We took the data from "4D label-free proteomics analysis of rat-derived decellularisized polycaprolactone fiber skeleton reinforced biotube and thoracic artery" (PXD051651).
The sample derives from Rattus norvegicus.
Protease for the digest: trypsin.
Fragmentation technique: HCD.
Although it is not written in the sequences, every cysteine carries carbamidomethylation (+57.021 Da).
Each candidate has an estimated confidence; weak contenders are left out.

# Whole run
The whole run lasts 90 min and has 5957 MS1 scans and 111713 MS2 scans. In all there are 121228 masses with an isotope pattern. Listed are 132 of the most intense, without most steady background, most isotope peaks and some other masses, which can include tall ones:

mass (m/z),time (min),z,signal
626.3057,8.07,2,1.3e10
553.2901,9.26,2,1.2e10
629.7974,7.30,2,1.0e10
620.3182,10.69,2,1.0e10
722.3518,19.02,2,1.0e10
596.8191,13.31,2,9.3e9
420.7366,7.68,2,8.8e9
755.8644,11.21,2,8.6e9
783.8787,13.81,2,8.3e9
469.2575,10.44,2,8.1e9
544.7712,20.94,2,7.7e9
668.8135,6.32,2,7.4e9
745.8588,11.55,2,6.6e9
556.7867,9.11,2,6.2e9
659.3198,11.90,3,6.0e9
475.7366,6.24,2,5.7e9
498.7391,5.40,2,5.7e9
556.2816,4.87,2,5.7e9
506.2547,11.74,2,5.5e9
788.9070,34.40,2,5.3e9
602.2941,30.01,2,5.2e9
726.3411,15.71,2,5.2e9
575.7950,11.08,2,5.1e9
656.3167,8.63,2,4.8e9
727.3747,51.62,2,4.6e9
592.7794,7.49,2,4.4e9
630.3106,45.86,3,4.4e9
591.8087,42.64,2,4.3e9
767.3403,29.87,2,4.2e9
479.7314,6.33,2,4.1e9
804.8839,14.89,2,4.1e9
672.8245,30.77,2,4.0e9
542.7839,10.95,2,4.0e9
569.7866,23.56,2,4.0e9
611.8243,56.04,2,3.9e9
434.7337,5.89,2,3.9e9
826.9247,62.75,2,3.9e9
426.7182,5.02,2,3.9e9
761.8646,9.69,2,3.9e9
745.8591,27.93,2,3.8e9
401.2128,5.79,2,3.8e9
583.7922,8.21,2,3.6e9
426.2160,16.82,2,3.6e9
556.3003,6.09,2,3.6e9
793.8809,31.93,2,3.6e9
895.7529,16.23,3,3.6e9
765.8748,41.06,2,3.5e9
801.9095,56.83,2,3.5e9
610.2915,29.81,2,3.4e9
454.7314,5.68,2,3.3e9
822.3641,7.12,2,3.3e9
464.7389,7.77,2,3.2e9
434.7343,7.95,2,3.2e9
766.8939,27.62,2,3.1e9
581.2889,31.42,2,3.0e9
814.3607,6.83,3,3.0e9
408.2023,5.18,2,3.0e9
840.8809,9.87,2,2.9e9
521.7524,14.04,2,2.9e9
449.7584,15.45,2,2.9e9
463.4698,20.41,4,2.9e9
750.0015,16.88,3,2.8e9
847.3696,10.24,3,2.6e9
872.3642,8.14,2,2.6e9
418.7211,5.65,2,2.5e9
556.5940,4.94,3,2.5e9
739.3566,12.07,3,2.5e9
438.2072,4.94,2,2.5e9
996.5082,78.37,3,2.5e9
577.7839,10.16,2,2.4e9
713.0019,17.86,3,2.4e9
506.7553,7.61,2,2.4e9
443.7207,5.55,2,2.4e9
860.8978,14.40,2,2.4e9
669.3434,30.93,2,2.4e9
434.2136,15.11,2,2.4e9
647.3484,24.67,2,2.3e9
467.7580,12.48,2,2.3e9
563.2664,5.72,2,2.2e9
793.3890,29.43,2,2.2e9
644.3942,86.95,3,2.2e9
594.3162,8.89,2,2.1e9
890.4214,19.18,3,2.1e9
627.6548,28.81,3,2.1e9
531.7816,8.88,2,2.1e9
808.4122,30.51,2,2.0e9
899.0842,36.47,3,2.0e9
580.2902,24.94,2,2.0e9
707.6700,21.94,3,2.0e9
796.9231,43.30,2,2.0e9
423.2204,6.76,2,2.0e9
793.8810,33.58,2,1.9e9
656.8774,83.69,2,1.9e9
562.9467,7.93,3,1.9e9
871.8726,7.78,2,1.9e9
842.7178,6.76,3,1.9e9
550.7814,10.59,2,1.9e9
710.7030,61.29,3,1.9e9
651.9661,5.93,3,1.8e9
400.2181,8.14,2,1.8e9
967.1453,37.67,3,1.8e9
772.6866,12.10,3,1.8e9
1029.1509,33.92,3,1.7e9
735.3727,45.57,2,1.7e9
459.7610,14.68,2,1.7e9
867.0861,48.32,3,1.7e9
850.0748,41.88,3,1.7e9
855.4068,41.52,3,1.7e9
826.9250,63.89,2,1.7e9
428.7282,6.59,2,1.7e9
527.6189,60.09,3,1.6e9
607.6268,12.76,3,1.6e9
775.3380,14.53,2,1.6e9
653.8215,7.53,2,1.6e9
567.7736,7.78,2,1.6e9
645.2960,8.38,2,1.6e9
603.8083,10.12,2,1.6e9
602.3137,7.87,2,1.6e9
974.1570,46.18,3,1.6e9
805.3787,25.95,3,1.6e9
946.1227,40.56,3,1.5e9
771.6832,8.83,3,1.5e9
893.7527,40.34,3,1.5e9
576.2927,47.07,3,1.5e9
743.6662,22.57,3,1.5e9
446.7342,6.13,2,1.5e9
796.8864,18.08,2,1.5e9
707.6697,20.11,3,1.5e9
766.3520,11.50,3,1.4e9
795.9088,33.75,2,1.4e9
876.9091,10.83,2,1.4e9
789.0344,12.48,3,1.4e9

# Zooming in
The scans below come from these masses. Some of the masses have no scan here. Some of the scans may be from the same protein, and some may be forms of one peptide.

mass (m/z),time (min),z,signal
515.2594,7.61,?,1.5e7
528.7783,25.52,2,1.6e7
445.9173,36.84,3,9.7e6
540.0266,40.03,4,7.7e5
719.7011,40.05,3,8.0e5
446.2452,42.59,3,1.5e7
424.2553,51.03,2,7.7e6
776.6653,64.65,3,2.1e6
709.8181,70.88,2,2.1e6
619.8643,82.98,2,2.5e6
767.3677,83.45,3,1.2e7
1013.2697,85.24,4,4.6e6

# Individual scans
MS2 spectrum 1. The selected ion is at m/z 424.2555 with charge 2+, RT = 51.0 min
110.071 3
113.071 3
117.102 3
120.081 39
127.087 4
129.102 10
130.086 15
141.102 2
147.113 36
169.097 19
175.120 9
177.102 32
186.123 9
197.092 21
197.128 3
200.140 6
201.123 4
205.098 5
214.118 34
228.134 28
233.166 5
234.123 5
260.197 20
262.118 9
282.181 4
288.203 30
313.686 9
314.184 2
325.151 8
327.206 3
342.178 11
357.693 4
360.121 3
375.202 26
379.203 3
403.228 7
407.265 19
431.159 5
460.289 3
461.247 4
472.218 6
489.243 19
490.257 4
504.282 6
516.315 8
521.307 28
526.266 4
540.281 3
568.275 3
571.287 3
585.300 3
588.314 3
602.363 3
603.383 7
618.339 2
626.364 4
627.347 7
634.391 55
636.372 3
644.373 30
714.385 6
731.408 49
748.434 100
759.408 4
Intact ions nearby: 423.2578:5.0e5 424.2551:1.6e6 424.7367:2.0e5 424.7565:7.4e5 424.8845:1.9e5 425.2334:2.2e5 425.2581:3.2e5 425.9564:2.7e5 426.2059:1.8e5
Identified fragments:
ion	m/z
y1 +K	147.11
y2 +I	260.20
y3 +F	407.27
y4 +N	521.31
y5 +L	634.39
y6 +N	748.43
b2 +VN	214.12
b3 +L	327.21
b5 +NF	588.31
y1-H2O	129.10
y1-NH3	130.09
y4-NH3	504.28
y6-NH3	731.41
b2-NH3	197.09
b5-NH3	571.29
a2	186.12
NL-CO internal	200.14
NL internal	228.13
NF-CO internal	234.12
NF internal	262.12
NLN internal	342.18
LNF internal	375.20
NLNF internal	489.24
immonium F	120.08
Proposed sequence: VNLNFIK
Assignment confidence: 99%

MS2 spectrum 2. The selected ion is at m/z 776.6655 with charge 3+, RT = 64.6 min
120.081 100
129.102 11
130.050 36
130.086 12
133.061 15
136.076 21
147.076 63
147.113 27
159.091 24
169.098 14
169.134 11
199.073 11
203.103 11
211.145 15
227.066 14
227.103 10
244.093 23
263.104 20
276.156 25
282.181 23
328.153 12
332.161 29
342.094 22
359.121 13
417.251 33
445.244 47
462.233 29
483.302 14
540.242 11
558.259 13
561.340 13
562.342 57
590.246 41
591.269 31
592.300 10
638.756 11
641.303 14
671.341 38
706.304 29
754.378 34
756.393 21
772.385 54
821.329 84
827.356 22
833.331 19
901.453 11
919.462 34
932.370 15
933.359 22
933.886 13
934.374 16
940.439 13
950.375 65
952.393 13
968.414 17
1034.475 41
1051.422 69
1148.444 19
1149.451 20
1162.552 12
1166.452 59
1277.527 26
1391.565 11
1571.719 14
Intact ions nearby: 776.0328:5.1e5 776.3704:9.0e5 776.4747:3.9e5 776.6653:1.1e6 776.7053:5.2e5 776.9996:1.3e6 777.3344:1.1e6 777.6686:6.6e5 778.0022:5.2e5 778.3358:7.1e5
Identified fragments:
ion	m/z
y1 +K	147.11
y2 +E	276.16
y3 +W	462.23
y4 +E	591.27
y5 +D	706.30
y6 +D	821.33
y7 +E	950.38
y8 +T	1051.42
y9 +D	1166.45
b2 +LP	211.15
b3 +A	282.18
b4 +Y	445.24
b6 +PE	671.34
b7 +T	772.39
b8 +F	919.46
b9 +D	1034.48
b10 +Q	1162.55
y1-H2O	129.10
y1-NH3	130.09
y7-H2O	932.37
y7-NH3	933.36
y9-H2O	1148.44
y10-H2O²⁺	638.76
b7-H2O	754.38
b8-H2O	901.45
a4	417.25
PA internal	169.10
PE internal	227.10
DQ internal	244.09
FD internal	263.10
PET internal	328.15
PAY internal	332.16
DQD internal	359.12
PAYPE internal	558.26
PETFD internal	590.25
immonium F	120.08
immonium Y	136.08
immonium W	159.09
y9-H2O M+1	1149.45
Proposed sequence: LPAYPETFDQDTEDDEWEK
Assignment confidence: 95%

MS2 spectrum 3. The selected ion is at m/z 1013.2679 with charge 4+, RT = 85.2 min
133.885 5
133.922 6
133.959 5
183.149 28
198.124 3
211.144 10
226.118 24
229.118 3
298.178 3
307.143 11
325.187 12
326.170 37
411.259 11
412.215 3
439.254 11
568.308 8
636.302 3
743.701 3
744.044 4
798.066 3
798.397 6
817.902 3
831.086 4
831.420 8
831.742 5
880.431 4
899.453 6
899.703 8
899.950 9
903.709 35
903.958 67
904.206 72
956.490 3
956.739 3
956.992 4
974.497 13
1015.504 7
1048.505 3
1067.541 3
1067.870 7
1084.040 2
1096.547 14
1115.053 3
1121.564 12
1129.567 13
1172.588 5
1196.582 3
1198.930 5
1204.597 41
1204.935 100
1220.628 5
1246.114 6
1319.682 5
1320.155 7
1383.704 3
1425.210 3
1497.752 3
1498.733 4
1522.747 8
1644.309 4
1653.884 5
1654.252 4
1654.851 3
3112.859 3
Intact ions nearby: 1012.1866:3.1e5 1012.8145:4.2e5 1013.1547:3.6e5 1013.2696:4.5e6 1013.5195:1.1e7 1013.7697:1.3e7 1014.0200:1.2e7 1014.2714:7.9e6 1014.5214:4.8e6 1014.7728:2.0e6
Identified fragments:
ion	m/z
y2 +CK	307.14
y5 +TLD	636.30
y8 +PIQ	974.50
y9 +F	1121.56
y10 +V	1220.63
y11 +Y	1383.70
y12 +N	1497.75
y13²⁺ +H	817.90
y17²⁺	1048.51
y26²⁺	1522.75
y26³⁺	1015.50
y28³⁺ +GV	1067.54
y29²⁺ +S	1644.31
y29³⁺	1096.55
y30³⁺ +V	1129.57
y32³⁺ +PQ	1204.60
b2 +LD	229.12
b3 +P	326.17
b4 +I	439.25
b32³⁺	1172.59
y8-H2O	956.49
a3	298.18
a4	411.26
PQV internal	325.19
PQVS internal	412.22
PQVSGV internal	568.31
y28³⁺ M+1	1067.87
y32³⁺ M+1	1204.94
Proposed sequence: LDPIPQVSGVPAVIRPEADSTLCHNYVFPIQTLDCK
Assignment confidence: 90%

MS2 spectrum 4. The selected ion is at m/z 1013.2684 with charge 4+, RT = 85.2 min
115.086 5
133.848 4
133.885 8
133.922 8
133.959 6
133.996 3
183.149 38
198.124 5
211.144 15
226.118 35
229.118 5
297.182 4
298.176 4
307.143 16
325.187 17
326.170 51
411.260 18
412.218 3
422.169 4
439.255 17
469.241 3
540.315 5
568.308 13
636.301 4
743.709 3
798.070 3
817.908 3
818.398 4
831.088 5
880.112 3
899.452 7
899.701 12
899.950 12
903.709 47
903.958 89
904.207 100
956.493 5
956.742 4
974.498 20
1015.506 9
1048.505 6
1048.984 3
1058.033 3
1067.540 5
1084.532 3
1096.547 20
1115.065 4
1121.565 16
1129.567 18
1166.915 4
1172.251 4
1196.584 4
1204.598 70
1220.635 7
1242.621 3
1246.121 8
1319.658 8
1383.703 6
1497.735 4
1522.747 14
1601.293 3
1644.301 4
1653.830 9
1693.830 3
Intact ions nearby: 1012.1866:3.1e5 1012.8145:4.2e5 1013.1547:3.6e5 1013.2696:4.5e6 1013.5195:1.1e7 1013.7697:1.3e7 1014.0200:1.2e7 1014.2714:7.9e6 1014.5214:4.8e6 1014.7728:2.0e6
The same precursor as scan 3 and at about the same time. Shared peaks include that scan's y17²⁺, y26²⁺, y26³⁺, y28³⁺, y29²⁺, y29³⁺, y30³⁺ and y32³⁺.
Identified fragments:
ion	m/z
y2 +CK	307.14
y3 +D	422.17
y5 +TL	636.30
y8 +PIQ	974.50
y9 +F	1121.57
y10 +V	1220.64
y11 +Y	1383.70
y12 +N	1497.74
y13²⁺ +H	817.91
y17²⁺	1048.51
y26²⁺	1522.75
y26³⁺	1015.51
y28³⁺ +GV	1067.54
y29²⁺ +S	1644.30
y29³⁺	1096.55
y30²⁺ +V	1693.83
y30³⁺	1129.57
y31³⁺ +Q	1172.25
y32³⁺ +P	1204.60
b2 +LD	229.12
b3 +P	326.17
b4 +I	439.26
y8-H2O	956.49
a3	298.18
a4	411.26
PQV internal	325.19
PQVS internal	412.22
PQVSG internal	469.24
PQVSGV internal	568.31
Proposed sequence: LDPIPQVSGVPAVIRPEADSTLCHNYVFPIQTLDCK
Assignment confidence: 99%

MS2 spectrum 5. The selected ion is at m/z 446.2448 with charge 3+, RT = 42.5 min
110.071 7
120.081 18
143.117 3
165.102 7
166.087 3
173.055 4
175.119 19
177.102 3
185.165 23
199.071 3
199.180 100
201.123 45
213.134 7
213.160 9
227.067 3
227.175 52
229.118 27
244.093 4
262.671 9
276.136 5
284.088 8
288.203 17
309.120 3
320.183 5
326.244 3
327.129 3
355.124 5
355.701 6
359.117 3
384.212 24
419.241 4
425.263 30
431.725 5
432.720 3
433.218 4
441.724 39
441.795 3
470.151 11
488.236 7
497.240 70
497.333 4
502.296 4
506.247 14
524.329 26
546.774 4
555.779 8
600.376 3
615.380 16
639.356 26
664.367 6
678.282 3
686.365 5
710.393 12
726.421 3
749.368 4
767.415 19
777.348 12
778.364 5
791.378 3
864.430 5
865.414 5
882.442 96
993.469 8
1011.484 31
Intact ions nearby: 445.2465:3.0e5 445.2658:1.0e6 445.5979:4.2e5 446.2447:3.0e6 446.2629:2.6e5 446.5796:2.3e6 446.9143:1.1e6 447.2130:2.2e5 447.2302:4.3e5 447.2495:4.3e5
Identified fragments:
ion	m/z
y1 +R	175.12
y2 +L	288.20
y3 +H	425.26
y3²⁺	213.13
y4 +V	524.33
y4²⁺	262.67
y5 +D	639.36
y5²⁺	320.18
y6 +A	710.39
y6²⁺	355.70
y7 +G	767.42
y7²⁺	384.21
y8 +N[Deamidated]	882.44
y8²⁺	441.72
y9 +E	1011.48
y9²⁺	506.25
y10²⁺ +V	555.78
b2 +LL	227.18
b3 +V	326.24
y8-H2O	864.43
y8-NH3	865.41
y8-H2O²⁺	432.72
y9-H2O	993.47
y9-H2O²⁺	497.24
y10-H2O²⁺	546.77
a2	199.18
N[Deamidated]G internal	173.06
LV-CO internal	185.17
VE-CO internal	201.12
LV internal	213.16
VE internal	229.12
N[Deamidated]GA internal	244.09
N[Deamidated]GAD internal	359.12
immonium H	110.07
Proposed sequence: LLVEN[Deamidated]GADVHLR
Assignment confidence: 99%

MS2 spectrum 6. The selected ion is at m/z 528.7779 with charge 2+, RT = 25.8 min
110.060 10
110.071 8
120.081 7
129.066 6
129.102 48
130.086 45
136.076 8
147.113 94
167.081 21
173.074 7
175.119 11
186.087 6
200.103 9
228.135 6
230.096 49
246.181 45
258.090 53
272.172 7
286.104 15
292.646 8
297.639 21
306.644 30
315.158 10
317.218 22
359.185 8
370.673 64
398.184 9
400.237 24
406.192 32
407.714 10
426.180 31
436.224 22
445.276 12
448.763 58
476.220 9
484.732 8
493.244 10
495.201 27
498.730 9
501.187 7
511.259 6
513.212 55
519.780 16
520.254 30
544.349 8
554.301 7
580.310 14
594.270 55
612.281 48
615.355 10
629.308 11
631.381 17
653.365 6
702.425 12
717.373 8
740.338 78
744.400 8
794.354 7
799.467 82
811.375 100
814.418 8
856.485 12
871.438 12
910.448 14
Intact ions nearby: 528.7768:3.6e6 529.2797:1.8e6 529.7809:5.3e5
Identified fragments:
ion	m/z
y1 +K	147.11
y2 +V	246.18
y3 +A	317.22
b6	740.34
b6²⁺	370.67
b7 +A	811.38
b7²⁺	406.19
b8 +V	910.45
y1-H2O	129.10
y1-NH3	130.09
immonium H	110.07
Proposed sequence: LHSLCEAVK
Assignment confidence: 75%

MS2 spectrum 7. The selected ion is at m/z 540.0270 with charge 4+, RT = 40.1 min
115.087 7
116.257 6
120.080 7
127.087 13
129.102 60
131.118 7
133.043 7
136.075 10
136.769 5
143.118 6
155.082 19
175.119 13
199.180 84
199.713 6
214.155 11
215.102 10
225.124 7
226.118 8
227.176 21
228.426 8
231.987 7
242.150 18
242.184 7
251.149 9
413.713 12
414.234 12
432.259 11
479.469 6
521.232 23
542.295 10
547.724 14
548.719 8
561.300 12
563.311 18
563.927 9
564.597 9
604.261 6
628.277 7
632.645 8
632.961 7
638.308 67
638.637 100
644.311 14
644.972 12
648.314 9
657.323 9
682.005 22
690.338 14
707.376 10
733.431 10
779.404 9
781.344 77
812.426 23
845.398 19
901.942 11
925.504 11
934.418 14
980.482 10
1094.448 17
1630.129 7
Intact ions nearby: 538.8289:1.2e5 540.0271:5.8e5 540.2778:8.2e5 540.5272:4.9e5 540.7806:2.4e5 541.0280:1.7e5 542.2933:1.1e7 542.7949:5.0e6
Identified fragments:
ion	m/z
y1 +R	175.12
y3 +KE	432.26
y4 +E	561.30
y5 +E	690.34
y7 +DE	934.42
y8 +C	1094.45
y8²⁺	547.72
y9²⁺ +L	604.26
y12²⁺ +PQE	781.34
y12³⁺	521.23
y13²⁺ +K	845.40
y13³⁺	563.93
y14²⁺ +L	901.94
y15³⁺ +Q	644.31
y16³⁺ +L	682.01
b2 +LL	227.18
a2	199.18
PQELC internal	628.28
immonium C(cam)	133.04
Proposed sequence: LLQLKPQELCDEEEKER
Assignment confidence: 99%

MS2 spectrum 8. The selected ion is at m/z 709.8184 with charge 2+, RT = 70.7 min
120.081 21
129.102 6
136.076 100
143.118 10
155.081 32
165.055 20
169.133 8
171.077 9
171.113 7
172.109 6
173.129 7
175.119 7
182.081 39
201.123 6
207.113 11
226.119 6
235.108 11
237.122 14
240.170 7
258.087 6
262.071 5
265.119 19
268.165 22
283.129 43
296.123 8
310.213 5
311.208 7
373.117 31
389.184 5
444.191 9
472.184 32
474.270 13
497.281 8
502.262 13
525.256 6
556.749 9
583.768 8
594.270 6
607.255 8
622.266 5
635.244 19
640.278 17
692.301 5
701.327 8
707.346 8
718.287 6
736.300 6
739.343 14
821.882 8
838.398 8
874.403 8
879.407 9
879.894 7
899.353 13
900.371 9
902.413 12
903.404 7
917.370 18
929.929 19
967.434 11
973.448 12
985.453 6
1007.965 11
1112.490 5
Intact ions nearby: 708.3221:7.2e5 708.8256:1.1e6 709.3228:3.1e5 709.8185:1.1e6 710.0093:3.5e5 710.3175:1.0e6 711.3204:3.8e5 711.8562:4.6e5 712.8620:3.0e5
Identified fragments:
ion	m/z
y1 +Y	182.08
y2 +T	283.13
y7	917.37
b2 +YA	235.11
b4 +PG	389.18
b5 +L	502.26
b9	973.45
y2-H2O	265.12
y7-H2O	899.35
a2	207.11
a5	474.27
APG internal	226.12
PGL internal	268.17
PCD internal	373.12
PCDV internal	472.18
PGLPCD internal	640.28
PCDVYT internal	736.30
immonium Y	136.08
Proposed sequence: YAPGLPCDVYTY
Assignment confidence: 99%

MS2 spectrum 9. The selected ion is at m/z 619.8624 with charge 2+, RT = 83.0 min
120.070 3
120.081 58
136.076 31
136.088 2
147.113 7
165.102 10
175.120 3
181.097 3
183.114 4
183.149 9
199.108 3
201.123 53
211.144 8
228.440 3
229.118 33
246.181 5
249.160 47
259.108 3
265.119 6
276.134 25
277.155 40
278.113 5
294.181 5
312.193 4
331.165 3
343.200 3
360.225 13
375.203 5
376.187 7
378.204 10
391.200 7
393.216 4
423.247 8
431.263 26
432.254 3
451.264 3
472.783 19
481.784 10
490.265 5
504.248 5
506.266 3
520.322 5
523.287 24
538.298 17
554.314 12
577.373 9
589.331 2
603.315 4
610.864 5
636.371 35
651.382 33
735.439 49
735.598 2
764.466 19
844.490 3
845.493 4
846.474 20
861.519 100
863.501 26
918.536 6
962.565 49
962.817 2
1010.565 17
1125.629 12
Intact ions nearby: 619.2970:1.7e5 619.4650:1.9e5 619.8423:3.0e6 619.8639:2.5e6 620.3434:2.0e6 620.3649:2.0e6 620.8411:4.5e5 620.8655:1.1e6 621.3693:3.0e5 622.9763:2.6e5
Identified fragments:
ion	m/z
y1 +R	175.12
y3 +YL	451.26
y4 +S	538.30
y5 +L	651.38
y6 +L	764.47
y7 +P	861.52
y7²⁺	431.26
y8 +T	962.57
y8²⁺	481.78
y9 +Y	1125.63
b2 +IY	277.16
b3 +T	378.20
y7-NH3	844.49
y8-H2O²⁺	472.78
y9-H2O²⁺	554.31
a2	249.16
TP-H2O internal	181.10
LS-H2O internal	183.11
PL-CO internal	183.15
TP internal	199.11
LS internal	201.12
PL internal	211.14
YT internal	265.12
TPL-H2O internal	294.18
TPL internal	312.19
immonium Y	136.08
Proposed sequence: IYTPLLSYLR
Assignment confidence: 99%

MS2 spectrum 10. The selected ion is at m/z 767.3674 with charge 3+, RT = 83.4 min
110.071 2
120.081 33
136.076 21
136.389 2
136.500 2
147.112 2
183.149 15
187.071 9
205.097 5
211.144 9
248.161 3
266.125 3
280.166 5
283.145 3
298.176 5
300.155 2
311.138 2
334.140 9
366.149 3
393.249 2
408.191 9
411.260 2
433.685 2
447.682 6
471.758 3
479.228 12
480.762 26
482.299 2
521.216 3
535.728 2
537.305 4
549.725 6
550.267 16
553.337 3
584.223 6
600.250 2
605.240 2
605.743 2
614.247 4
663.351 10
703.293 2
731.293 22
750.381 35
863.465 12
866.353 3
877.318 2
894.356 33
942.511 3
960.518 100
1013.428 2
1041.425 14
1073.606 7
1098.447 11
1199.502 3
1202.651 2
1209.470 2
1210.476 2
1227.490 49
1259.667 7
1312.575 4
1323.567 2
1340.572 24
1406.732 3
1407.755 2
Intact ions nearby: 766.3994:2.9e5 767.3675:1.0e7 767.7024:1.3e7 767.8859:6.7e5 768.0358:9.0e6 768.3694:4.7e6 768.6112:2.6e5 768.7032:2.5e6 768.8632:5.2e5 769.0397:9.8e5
Identified fragments:
ion	m/z
y1 +K	147.11
y2 +T	248.16
y3 +C	408.19
y4 +A	479.23
y5 +A	550.27
y6 +L	663.35
y7 +S	750.38
y8 +L	863.47
y9 +P	960.52
y9²⁺	480.76
y10 +L	1073.61
y10²⁺	537.31
y11 +E	1202.65
y12 +G	1259.67
y13 +F	1406.73
b2 +HQ	266.13
b5 +GTC	584.22
b6 +F	731.29
b6²⁺	366.15
b7 +Y	894.36
b7²⁺	447.68
b8 +F	1041.43
b8²⁺	521.22
b9 +G	1098.45
b9²⁺	549.73
b10 +E	1227.49
b10²⁺	614.25
b11 +L	1340.57
y9-H2O	942.51
y9-H2O²⁺	471.76
b10-H2O	1209.47
b10-H2O²⁺	605.24
a6	703.29
a8	1013.43
a11	1312.58
LP-CO internal	183.15
GE internal	187.07
FG internal	205.10
LP internal	211.14
PLS-H2O internal	280.17
FY-CO internal	283.15
PLS internal	298.18
GEL internal	300.16
FY internal	311.14
FGE internal	334.14
LPLS internal	411.26
PLSLA internal	482.30
PLSLAA internal	553.34
immonium H	110.07
immonium F	120.08
immonium Y	136.08
b10-H2O²⁺ M+1	605.74
b10-H2O M+1	1210.48
Proposed sequence: HQGTCFYFGELPLSLAACTK
Assignment confidence: 99%

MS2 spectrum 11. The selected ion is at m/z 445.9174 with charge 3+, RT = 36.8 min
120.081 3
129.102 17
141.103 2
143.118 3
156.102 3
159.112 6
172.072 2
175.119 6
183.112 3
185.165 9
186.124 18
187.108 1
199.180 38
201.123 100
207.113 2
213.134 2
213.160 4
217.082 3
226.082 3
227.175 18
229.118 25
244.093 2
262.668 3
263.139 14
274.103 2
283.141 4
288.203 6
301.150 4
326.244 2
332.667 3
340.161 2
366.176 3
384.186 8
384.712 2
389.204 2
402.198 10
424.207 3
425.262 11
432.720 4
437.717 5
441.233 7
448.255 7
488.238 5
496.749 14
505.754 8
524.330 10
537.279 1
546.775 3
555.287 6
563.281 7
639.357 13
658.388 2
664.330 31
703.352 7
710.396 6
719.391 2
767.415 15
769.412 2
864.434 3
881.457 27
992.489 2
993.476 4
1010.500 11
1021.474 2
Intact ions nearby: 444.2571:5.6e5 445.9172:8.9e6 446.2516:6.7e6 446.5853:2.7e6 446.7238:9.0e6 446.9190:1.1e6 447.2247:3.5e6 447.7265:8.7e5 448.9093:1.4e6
Compared with scan 5, the neutral mass is about 0.98 Da lighter. The peaks in common include scan 5's y2, y3, y3²⁺, y4, y4²⁺, y5, y6 and y7. Shifted by that mass, divided by the ion's charge: that scan's y8 to 881.46, y8²⁺ to 441.23, y9 to 1010.50, y9²⁺ to 505.75, y10²⁺ to 555.29.
Identified fragments:
ion	m/z
y1 +R	175.12
y2 +L	288.20
y3 +H	425.26
y3²⁺	213.13
y4 +V	524.33
y4²⁺	262.67
y5 +D	639.36
y6 +A	710.40
y7 +G	767.42
y8 +N	881.46
y8²⁺	441.23
y9 +E	1010.50
y9²⁺	505.75
y10²⁺ +V	555.29
b2 +LL	227.18
b3 +V	326.24
y8-NH3	864.43
y8-NH3²⁺	432.72
y9-H2O	992.49
y9-NH3	993.48
y9-H2O²⁺	496.75
y10-NH3²⁺	546.78
a2	199.18
GAD internal	244.09
Proposed sequence: LLVENGADVHLR
Assignment confidence: 99%

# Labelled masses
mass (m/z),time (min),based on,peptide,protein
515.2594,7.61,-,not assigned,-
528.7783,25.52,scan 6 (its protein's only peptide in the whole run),LHSLCEAVK (uncertain),"Asap2, if the peptide is right (rests on one peptide)"
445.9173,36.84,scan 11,LLVENGADVHLR,Trpv2
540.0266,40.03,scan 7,LLQLKPQELCDEEEKER,Lrrc17
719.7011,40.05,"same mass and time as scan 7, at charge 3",LLQLKPQELCDEEEKER,Lrrc17
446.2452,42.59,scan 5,LLVEN[Deamidated]GADVHLR,Trpv2
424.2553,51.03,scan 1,VNLNFIK,Trpv2
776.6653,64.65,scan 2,LPAYPETFDQDTEDDEWEK,Lrrc17
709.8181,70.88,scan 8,YAPGLPCDVYTY,Lrrc17
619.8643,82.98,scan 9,IYTPLLSYLR,Lrrc17
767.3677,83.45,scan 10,HQGTCFYFGELPLSLAACTK,Trpv2
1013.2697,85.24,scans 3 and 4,LDPIPQVSGVPAVIRPEADSTLCHNYVFPIQTLDCK,Lrrc17

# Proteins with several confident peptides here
- Scans 1, 5, 10 and 11: 3 peptides of Transient receptor potential cation channel subfamily V member 2 (Trpv2, Q9WUD2). These scans cover residues 52-58, 182-193 and 202-221 of its 761 residues.
- Scans 2, 3, 4, 7, 8 and 9: 5 peptides of Leucine-rich repeat-containing protein 17 (Lrrc17, F7ESW9). These scans cover residues 53-64, 155-164, 208-260 and 410-428 of its 446 residues.